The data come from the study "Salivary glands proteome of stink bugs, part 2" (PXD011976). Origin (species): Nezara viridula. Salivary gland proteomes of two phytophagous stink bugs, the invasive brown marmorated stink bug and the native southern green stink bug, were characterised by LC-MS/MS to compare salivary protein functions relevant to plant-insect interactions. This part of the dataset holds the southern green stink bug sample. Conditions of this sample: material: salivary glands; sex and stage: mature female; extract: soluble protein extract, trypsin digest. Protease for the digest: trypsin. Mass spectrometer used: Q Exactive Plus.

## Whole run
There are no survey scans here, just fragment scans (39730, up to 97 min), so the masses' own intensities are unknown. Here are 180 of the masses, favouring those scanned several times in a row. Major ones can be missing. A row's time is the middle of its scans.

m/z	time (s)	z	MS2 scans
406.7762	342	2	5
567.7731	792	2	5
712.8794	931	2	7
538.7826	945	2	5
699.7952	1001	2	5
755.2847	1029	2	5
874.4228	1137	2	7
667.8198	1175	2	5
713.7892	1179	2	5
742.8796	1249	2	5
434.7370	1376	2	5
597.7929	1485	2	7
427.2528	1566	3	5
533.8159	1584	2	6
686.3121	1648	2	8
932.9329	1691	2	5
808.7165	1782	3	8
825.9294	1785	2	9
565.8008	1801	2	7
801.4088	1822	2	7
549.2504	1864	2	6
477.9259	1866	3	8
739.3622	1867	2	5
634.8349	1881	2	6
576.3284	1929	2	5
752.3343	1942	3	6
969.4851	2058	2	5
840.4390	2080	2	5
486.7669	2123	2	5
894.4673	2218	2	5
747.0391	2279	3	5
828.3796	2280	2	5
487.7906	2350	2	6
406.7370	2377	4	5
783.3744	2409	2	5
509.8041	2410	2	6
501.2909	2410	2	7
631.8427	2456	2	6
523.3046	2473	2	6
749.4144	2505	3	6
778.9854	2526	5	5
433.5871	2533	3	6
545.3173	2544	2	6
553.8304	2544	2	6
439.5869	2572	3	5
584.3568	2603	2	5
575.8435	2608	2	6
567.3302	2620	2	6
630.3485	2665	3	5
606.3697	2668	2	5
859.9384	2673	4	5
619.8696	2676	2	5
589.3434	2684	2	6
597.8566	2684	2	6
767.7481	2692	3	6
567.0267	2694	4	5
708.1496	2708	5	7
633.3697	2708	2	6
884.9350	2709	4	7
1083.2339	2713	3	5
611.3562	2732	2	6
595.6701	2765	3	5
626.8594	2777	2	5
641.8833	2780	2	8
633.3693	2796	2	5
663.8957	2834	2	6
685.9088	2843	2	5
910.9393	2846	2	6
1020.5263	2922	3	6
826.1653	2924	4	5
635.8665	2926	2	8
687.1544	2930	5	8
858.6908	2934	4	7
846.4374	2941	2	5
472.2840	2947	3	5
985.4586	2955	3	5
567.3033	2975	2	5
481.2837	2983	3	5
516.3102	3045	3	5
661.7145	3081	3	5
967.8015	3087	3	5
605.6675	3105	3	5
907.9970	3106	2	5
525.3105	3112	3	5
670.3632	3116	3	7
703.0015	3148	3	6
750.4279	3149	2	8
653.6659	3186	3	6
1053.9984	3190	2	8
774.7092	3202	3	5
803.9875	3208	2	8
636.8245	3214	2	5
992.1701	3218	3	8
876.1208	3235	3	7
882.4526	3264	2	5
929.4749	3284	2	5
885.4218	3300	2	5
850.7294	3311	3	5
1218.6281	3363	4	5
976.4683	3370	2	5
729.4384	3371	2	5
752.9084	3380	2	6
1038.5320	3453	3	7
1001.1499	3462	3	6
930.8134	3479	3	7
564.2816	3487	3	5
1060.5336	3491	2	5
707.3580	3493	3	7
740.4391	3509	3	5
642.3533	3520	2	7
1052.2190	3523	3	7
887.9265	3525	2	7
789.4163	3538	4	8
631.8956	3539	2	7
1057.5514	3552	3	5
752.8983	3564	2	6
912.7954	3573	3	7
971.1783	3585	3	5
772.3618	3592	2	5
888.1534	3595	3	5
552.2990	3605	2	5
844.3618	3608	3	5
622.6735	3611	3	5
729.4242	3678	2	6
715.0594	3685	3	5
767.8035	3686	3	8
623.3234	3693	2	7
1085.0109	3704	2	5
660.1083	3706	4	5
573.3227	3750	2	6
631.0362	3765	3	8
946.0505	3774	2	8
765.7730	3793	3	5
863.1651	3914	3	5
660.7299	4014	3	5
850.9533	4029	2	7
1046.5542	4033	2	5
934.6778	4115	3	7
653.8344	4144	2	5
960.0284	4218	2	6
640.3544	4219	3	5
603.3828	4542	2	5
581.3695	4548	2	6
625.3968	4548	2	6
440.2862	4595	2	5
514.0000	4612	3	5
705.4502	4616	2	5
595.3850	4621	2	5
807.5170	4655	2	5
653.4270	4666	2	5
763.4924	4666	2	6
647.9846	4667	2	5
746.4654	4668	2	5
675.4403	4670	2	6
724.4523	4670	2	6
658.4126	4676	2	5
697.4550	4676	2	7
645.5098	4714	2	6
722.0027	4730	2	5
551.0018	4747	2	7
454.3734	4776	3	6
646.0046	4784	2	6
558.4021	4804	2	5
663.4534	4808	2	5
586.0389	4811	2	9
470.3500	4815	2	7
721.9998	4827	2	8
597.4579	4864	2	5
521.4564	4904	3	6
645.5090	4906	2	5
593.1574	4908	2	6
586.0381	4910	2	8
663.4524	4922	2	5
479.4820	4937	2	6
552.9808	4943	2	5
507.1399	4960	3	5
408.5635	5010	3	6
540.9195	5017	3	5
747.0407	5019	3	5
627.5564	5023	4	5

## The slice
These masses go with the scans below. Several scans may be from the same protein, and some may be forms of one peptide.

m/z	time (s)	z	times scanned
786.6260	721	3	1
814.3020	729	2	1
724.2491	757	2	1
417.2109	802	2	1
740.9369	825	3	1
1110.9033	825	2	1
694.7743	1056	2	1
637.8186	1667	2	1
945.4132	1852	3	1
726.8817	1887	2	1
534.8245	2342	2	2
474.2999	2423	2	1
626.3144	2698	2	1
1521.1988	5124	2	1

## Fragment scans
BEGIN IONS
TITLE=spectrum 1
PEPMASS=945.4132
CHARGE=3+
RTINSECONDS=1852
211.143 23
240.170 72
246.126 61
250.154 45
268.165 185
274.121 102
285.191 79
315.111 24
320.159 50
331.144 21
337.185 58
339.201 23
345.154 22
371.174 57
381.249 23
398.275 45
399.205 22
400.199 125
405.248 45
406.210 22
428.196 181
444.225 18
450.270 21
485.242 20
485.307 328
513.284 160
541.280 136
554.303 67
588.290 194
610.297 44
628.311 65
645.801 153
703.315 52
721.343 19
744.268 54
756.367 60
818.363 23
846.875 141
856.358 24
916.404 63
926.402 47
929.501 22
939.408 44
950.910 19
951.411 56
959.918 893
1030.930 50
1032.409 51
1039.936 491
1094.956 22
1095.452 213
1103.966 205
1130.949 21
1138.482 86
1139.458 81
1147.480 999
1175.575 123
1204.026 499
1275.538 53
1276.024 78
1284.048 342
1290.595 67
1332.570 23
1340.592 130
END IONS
Likeliest peptide: GPLC[Carbamidomethyl]LSQC[Carbamidomethyl]PEGTEDDFGTC[Carbamidomethyl]RPGPQR
Certainty: 99%
From: Neuropeptide (NEZAVI_LOCUS7537, A0A9P0H9F0)
Explained peaks: {"554.303": "y5", "1175.575": "y10", "588.290": "y10^2", "1290.595": "y11", "645.801": "y11^2", "703.315": "y12^2", "818.363": "y14^2", "846.875": "y15^2", "959.918": "y17^2", "1039.936": "y18^2", "1103.966": "y19^2", "1147.480": "y20^2", "1204.026": "y21^2", "1284.048": "y22^2", "856.358": "y22^3", "1340.592": "y23^2", "926.402": "y24^3", "268.165": "b3", "428.196": "b4", "541.280": "b5", "628.311": "b6", "756.367": "b7", "916.404": "b8", "950.910": "y17-18^2", "951.411": "y17-17^2", "1030.930": "y18-18^2", "1094.956": "y19-18^2", "1095.452": "y19-17^2", "1138.482": "y20-18^2", "1275.538": "y22-17^2", "250.154": "b3-18", "610.297": "b6-18", "240.170": "a3", "400.199": "a4", "513.284": "a5", "939.408": "precursor-18^3", "211.143": "int PL", "246.126": "int LC[Carbamidomethyl]-28", "274.121": "int LC[Carbamidomethyl]", "371.174": "int PLC[Carbamidomethyl]"}

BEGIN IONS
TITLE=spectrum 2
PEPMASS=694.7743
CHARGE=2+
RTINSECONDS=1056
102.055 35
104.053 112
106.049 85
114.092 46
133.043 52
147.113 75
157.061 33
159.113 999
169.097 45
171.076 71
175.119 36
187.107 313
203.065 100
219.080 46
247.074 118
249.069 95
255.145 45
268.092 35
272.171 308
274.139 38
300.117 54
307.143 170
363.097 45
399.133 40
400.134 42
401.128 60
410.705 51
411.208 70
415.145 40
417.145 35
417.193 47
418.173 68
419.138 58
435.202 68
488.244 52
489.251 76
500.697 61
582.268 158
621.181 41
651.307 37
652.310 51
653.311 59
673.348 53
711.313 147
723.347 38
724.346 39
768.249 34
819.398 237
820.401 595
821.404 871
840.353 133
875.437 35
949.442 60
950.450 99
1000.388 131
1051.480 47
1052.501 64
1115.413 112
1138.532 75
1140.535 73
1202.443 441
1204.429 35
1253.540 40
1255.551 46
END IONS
Likeliest peptide: SVSDC[Carbamidomethyl]EEFQC[Carbamidomethyl]K
Certainty: 99%
From: Neuropeptide (NEZAVI_LOCUS7537, A0A9P0H9F0)
Explained peaks: {"147.113": "y1", "307.143": "y2", "435.202": "y3", "582.268": "y4", "711.313": "y5", "840.353": "y6", "1000.388": "y7", "500.697": "y7^2", "1115.413": "y8", "1202.443": "y9", "187.107": "b2", "274.139": "b3", "417.193": "y3-18", "418.173": "y3-17", "169.097": "b2-18", "159.113": "a2", "363.097": "int SDC[Carbamidomethyl]", "102.055": "Imm-E", "133.043": "Imm-C(cam)"}

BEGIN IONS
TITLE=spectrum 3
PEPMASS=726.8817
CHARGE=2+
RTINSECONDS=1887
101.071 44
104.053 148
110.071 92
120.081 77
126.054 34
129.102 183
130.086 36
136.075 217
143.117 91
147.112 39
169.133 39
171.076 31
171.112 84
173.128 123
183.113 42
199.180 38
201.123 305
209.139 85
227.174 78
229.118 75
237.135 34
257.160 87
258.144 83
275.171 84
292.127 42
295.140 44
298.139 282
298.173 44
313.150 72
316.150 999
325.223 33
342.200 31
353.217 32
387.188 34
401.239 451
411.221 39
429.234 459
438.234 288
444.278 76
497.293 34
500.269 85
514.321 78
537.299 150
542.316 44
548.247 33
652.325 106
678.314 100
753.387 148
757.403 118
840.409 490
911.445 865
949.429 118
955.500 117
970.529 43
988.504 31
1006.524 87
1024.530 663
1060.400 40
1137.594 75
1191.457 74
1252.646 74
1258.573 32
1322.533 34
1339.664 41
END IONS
Likeliest peptide: LSDIIASTDVYQK
Certainty: 99%
From: Neuropeptide (NEZAVI_LOCUS7537, A0A9P0H9F0)
Explained peaks: {"147.112": "y1", "275.171": "y2", "438.234": "y3", "537.299": "y4", "652.325": "y5", "840.409": "y7", "911.445": "y8", "1024.530": "y9", "1252.646": "y11", "1339.664": "y12", "201.123": "b2", "316.150": "b3", "429.234": "b4", "542.316": "b5", "129.102": "y1-18", "130.086": "y1-17", "257.160": "y2-18", "258.144": "y2-17", "1006.524": "y9-18", "183.113": "b2-18", "298.139": "b3-18", "411.221": "b4-18", "173.128": "a2", "401.239": "a4", "514.321": "a5", "199.180": "int II-28", "227.174": "int II", "229.118": "int DI", "292.127": "int YQ", "342.200": "int DII", "101.071": "Imm-Q", "136.075": "Imm-Y"}

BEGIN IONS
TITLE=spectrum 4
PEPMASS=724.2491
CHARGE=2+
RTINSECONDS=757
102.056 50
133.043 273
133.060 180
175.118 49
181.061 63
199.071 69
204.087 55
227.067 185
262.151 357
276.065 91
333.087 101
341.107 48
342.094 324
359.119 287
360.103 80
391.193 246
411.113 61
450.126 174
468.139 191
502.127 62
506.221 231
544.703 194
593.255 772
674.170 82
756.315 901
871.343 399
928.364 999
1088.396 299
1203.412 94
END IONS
Likeliest peptide: EDDC[Carbamidomethyl]GDYSDESR
Certainty: 99%
From: Neuropeptide (NEZAVI_LOCUS7537, A0A9P0H9F0)
Explained peaks: {"175.118": "y1", "262.151": "y2", "391.193": "y3", "506.221": "y4", "593.255": "y5", "756.315": "y6", "871.343": "y7", "928.364": "y8", "1088.396": "y9", "544.703": "y9^2", "1203.412": "y10", "360.103": "b3", "227.067": "b2-18", "342.094": "b3-18", "502.127": "b4-18", "674.170": "b6-18", "102.056": "a1", "276.065": "int DC[Carbamidomethyl]", "333.087": "int DC[Carbamidomethyl]G", "133.043": "Imm-C(cam)"}

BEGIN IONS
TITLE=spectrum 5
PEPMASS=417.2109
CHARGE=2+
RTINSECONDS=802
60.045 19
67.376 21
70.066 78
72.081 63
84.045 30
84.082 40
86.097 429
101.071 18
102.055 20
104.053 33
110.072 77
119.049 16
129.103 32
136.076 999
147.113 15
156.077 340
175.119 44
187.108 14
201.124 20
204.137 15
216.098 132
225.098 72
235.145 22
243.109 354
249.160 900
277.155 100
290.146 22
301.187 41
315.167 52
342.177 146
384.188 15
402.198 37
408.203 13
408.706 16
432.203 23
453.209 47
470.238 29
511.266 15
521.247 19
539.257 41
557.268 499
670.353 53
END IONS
Likeliest peptide: YISQVSH
Certainty: 99%
From: Neuropeptide (NEZAVI_LOCUS7537, A0A9P0H9F0)
Explained peaks: {"156.077": "y1", "243.109": "y2", "342.177": "y3", "470.238": "y4", "557.268": "y5", "670.353": "y6", "277.155": "b2", "225.098": "y2-18", "453.209": "y4-17", "539.257": "y5-18", "249.160": "a2", "408.203": "precursor-18^2", "187.108": "int VS", "201.124": "int IS", "216.098": "int SQ", "315.167": "int SQV", "402.198": "int SQVS", "60.045": "Imm-S", "72.081": "Imm-V", "84.045": "Imm-Q-17", "86.097": "Imm-L/I", "101.071": "Imm-Q", "110.072": "Imm-H", "136.076": "Imm-Y"}

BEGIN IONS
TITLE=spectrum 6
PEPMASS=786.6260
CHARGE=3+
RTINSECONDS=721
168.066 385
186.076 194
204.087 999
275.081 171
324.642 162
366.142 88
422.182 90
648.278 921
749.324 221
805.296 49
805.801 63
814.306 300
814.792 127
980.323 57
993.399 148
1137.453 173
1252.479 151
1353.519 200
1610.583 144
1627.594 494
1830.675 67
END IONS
Likeliest peptide: N[Glycan:HexNAc2Hex2]C[Carbamidomethyl]TDGSDETPEC[Carbamidomethyl]SR
Certainty: 90%
From: Neuropeptide (NEZAVI_LOCUS7537, A0A9P0H9F0)
Explained peaks: {"422.182": "y3", "648.278": "y5", "324.642": "y5^2", "749.324": "y6", "993.399": "y8", "1137.453": "y10", "1252.479": "y11", "1353.519": "y12", "275.081": "b2", "980.323": "b9", "168.066": "HexNAc-2H2O", "186.076": "HexNAc-H2O", "204.087": "HexNAc", "366.142": "HexHexNAc", "814.306": "Y0^2", "1627.594": "Y0", "1830.675": "Y1"}

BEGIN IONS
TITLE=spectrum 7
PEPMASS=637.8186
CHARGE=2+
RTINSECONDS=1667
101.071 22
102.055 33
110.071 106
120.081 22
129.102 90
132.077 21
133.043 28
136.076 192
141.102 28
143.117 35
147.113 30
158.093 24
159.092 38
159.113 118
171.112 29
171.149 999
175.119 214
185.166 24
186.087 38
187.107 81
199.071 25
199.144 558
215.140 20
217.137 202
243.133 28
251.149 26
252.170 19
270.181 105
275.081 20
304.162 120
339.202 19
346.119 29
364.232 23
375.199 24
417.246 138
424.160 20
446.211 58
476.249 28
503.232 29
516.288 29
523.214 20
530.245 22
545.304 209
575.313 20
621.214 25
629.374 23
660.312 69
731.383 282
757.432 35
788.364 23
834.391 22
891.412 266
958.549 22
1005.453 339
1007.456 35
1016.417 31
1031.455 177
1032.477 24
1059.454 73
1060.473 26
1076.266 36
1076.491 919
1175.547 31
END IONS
Likeliest peptide: VVANC[Carbamidomethyl]WQLER
Certainty: 99%
From: Neuropeptide (NEZAVI_LOCUS7537, A0A9P0H9F0)
Explained peaks: {"175.119": "y1", "304.162": "y2", "417.246": "y3", "545.304": "y4", "731.383": "y5", "891.412": "y6", "446.211": "y6^2", "1005.453": "y7", "503.232": "y7^2", "1076.491": "y8", "199.144": "b2", "270.181": "b3", "158.093": "y1-17", "252.170": "b3-18", "171.149": "a2", "143.117": "int VA-28", "171.112": "int VA", "186.087": "int AN", "215.140": "int LE-28", "243.133": "int LE", "275.081": "int NC[Carbamidomethyl]", "346.119": "int ANC[Carbamidomethyl]", "101.071": "Imm-Q", "102.055": "Imm-E", "133.043": "Imm-C(cam)", "159.092": "Imm-W"}

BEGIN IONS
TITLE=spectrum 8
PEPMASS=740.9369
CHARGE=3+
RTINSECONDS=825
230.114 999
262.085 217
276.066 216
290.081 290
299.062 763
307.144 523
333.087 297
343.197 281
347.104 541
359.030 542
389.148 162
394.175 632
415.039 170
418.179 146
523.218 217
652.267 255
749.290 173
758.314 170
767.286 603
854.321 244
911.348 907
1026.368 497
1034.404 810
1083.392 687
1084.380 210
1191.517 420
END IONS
Likeliest peptide: TQIC[Carbamidomethyl]DGTSDC[Carbamidomethyl]GDGSDEESC[Carbamidomethyl]K
Certainty: 99%
From: Neuropeptide (NEZAVI_LOCUS7537, A0A9P0H9F0)
Explained peaks: {"307.144": "y2", "394.175": "y3", "523.218": "y4", "652.267": "y5", "767.286": "y6", "854.321": "y7", "911.348": "y8", "1026.368": "y9", "1083.392": "y10", "230.114": "b2", "343.197": "b3", "758.314": "b7-18", "276.066": "int C[Carbamidomethyl]D", "333.087": "int C[Carbamidomethyl]DG", "389.148": "int IC[Carbamidomethyl]D"}

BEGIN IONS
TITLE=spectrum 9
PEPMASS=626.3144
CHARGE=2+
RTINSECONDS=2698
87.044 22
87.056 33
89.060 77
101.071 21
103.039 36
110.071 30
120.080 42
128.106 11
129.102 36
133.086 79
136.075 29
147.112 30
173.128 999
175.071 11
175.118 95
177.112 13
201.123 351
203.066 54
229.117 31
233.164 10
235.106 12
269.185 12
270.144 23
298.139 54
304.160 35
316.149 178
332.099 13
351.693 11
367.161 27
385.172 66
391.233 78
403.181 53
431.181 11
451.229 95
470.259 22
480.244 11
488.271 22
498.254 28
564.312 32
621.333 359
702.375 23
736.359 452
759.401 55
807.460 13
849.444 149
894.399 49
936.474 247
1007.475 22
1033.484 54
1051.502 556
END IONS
Likeliest peptide: SLDSLDGLFER
Certainty: 99%
From: Neuropeptide (NEZAVI_LOCUS7537, A0A9P0H9F0)
Explained peaks: {"175.118": "y1", "304.160": "y2", "451.229": "y3", "564.312": "y4", "621.333": "y5", "736.359": "y6", "849.444": "y7", "936.474": "y8", "1051.502": "y9", "201.123": "b2", "316.149": "b3", "403.181": "b4", "1033.484": "y9-18", "298.139": "b3-18", "385.172": "b4-18", "498.254": "b5-18", "173.128": "a2", "175.071": "int DS-28", "203.066": "int DS", "229.117": "int LD", "120.080": "Imm-F"}

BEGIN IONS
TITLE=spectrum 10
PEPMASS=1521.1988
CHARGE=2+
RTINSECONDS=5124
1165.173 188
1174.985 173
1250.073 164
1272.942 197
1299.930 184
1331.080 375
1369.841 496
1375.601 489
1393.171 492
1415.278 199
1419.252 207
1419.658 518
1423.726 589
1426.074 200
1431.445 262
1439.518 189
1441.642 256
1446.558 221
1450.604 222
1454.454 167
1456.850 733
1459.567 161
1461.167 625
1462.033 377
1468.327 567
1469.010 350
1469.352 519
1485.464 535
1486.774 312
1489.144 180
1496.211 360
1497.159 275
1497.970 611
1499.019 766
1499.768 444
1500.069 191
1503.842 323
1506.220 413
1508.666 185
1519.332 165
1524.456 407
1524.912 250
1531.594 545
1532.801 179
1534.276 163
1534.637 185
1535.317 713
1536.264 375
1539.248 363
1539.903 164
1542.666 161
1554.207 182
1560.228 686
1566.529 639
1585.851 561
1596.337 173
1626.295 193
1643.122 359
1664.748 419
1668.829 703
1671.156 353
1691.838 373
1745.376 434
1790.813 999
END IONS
Likeliest peptide: not identified

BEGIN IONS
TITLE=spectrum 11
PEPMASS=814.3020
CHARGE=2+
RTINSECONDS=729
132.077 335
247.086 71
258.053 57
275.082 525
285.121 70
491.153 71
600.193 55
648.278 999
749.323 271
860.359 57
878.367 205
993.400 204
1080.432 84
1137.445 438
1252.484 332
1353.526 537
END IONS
Likeliest peptide: NC[Carbamidomethyl]TDGSDETPEC[Carbamidomethyl]SR
Certainty: 99%
From: Neuropeptide (NEZAVI_LOCUS7537, A0A9P0H9F0)
Explained peaks: {"648.278": "y5", "749.323": "y6", "878.367": "y7", "993.400": "y8", "1080.432": "y9", "1137.445": "y10", "1252.484": "y11", "1353.526": "y12", "275.082": "b2", "491.153": "b4", "860.359": "y7-18", "258.053": "b2-17", "247.086": "a2"}

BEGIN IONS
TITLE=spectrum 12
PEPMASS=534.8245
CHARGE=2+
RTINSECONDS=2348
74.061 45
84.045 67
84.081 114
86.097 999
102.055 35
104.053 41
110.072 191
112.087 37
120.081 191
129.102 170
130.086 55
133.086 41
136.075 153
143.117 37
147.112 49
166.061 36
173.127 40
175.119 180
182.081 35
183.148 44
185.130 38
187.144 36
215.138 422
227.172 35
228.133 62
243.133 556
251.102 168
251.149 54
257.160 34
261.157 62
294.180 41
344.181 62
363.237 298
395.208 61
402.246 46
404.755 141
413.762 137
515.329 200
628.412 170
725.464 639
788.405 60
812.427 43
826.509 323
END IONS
Likeliest peptide: LETPLLNIR
Certainty: 99%
From: Neuropeptide (NEZAVI_LOCUS7537, A0A9P0H9F0)
Explained peaks: {"175.119": "y1", "402.246": "y3", "515.329": "y4", "628.412": "y5", "725.464": "y6", "363.237": "y6^2", "826.509": "y7", "413.762": "y7^2", "243.133": "b2", "344.181": "b3", "404.755": "y7-18^2", "215.138": "a2", "228.133": "int LN", "74.061": "Imm-T", "84.045": "Imm-E-18", "86.097": "Imm-L/I", "102.055": "Imm-E", "112.087": "Imm-R-17"}

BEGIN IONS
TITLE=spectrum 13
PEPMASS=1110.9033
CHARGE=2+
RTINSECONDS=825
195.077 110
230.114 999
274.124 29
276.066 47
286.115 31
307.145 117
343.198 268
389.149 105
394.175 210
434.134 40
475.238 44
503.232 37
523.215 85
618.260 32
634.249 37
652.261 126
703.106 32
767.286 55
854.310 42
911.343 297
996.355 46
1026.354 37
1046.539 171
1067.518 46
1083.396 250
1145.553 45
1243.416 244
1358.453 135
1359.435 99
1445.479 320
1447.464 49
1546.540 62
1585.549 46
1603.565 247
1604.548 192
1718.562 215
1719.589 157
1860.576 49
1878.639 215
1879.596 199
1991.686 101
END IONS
The same neutral mass as scan 8, at another charge and at about the same time. Recurring here: that scan's y3, y4, y5, y6, y7, y8, y9 and y10.
Likeliest peptide: TQIC[Carbamidomethyl]DGTSDC[Carbamidomethyl]GDGSDEESC[Carbamidomethyl]K
Certainty: 99%
From: Neuropeptide (NEZAVI_LOCUS7537, A0A9P0H9F0)
Explained peaks: {"307.145": "y2", "394.175": "y3", "523.215": "y4", "652.261": "y5", "767.286": "y6", "854.310": "y7", "911.343": "y8", "1026.354": "y9", "1083.396": "y10", "1243.416": "y11", "1358.453": "y12", "1445.479": "y13", "1546.540": "y14", "1603.565": "y15", "1718.562": "y16", "1878.639": "y17", "1991.686": "y18", "996.355": "y18^2", "230.114": "b2", "343.198": "b3", "503.232": "b4", "618.260": "b5", "634.249": "y5-18", "1585.549": "y15-18", "1860.576": "y17-18", "274.124": "int IC[Carbamidomethyl]", "276.066": "int C[Carbamidomethyl]D", "389.149": "int IC[Carbamidomethyl]D", "434.134": "int C[Carbamidomethyl]DGT"}

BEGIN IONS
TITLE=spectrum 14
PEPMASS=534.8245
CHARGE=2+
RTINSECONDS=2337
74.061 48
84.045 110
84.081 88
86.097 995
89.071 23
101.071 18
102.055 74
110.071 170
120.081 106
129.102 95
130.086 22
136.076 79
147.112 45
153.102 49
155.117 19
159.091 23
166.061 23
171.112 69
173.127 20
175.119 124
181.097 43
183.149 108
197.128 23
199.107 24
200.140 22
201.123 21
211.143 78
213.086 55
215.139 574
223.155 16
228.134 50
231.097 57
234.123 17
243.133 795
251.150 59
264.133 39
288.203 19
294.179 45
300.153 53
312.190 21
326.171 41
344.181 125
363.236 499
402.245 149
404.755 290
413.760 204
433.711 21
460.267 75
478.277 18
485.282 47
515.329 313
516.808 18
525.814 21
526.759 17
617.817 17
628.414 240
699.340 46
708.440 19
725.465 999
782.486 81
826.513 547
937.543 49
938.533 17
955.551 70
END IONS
Same precursor as scan 12 and at about the same time. Recurring here: that scan's y1, y3, y4, y5, y6, y6^2, y7 and y7^2.
Likeliest peptide: LETPLLNIR
Certainty: 99%
From: Neuropeptide (NEZAVI_LOCUS7537, A0A9P0H9F0)
Explained peaks: {"175.119": "y1", "288.203": "y2", "402.245": "y3", "515.329": "y4", "628.414": "y5", "725.465": "y6", "363.236": "y6^2", "826.513": "y7", "413.760": "y7^2", "955.551": "y8", "478.277": "y8^2", "243.133": "b2", "344.181": "b3", "708.440": "y6-17", "404.755": "y7-18^2", "937.543": "y8-18", "938.533": "y8-17", "326.171": "b3-18", "215.139": "a2", "525.814": "precursor-18^2", "171.112": "int TP-28", "181.097": "int TP-18", "183.149": "int PL-28", "199.107": "int TP", "200.140": "int LN-28", "211.143": "int PL", "213.086": "int ET-18", "228.134": "int LN", "231.097": "int ET", "294.179": "int TPL-18", "312.190": "int TPL", "74.061": "Imm-T", "84.045": "Imm-E-18", "86.097": "Imm-L/I", "102.055": "Imm-E"}

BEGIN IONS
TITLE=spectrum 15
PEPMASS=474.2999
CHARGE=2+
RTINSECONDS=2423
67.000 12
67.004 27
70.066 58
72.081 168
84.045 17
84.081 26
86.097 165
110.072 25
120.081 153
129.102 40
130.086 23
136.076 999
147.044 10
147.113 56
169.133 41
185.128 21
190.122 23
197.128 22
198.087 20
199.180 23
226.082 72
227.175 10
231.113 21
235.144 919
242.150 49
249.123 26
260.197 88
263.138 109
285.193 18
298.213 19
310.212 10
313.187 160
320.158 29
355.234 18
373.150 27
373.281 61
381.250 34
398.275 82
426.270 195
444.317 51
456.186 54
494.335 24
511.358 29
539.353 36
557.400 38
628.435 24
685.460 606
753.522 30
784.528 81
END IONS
Likeliest peptide: YVGALALLK
Certainty: 99%
From: Neuropeptide (NEZAVI_LOCUS7537, A0A9P0H9F0)
Explained peaks: {"147.113": "y1", "260.197": "y2", "373.281": "y3", "444.317": "y4", "557.400": "y5", "628.435": "y6", "685.460": "y7", "784.528": "y8", "263.138": "b2", "320.158": "b3", "129.102": "y1-18", "130.086": "y1-17", "235.144": "a2", "185.128": "int AL", "199.180": "int LL-28", "227.175": "int LL", "242.150": "int GAL", "298.213": "int LAL", "313.187": "int GALA", "72.081": "Imm-V", "84.081": "Imm-K-17", "86.097": "Imm-L/I", "136.076": "Imm-Y"}

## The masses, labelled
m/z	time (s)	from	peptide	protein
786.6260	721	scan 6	N[Glycan:HexNAc2Hex2]C[Carbamidomethyl]TDGSDETPEC[Carbamidomethyl]SR	Neuropeptide (A0A9P0H9F0)
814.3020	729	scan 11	NC[Carbamidomethyl]TDGSDETPEC[Carbamidomethyl]SR	Neuropeptide (A0A9P0H9F0)
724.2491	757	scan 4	EDDC[Carbamidomethyl]GDYSDESR	Neuropeptide (A0A9P0H9F0)
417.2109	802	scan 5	YISQVSH	Neuropeptide (A0A9P0H9F0)
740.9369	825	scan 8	TQIC[Carbamidomethyl]DGTSDC[Carbamidomethyl]GDGSDEESC[Carbamidomethyl]K	Neuropeptide (A0A9P0H9F0)
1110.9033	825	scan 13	TQIC[Carbamidomethyl]DGTSDC[Carbamidomethyl]GDGSDEESC[Carbamidomethyl]K	Neuropeptide (A0A9P0H9F0)
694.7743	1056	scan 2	SVSDC[Carbamidomethyl]EEFQC[Carbamidomethyl]K	Neuropeptide (A0A9P0H9F0)
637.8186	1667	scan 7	VVANC[Carbamidomethyl]WQLER	Neuropeptide (A0A9P0H9F0)
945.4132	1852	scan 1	GPLC[Carbamidomethyl]LSQC[Carbamidomethyl]PEGTEDDFGTC[Carbamidomethyl]RPGPQR	Neuropeptide (A0A9P0H9F0)
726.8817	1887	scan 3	LSDIIASTDVYQK	Neuropeptide (A0A9P0H9F0)
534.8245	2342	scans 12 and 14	LETPLLNIR	Neuropeptide (A0A9P0H9F0)
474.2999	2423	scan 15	YVGALALLK	Neuropeptide (A0A9P0H9F0)
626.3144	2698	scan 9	SLDSLDGLFER	Neuropeptide (A0A9P0H9F0)
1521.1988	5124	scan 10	unassigned	-

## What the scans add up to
- Scans 1, 2, 3, 4, 5, 6, 7, 8, 9, 11, 12, 13, 14 and 15: 11 peptides of Neuropeptide (NEZAVI_LOCUS7537, A0A9P0H9F0). These scans cover residues 100-108, 115-127, 162-171, 179-189, 205-218, 235-254, 289-300, 325-360, 368-376 and 408-414 of its 414 residues.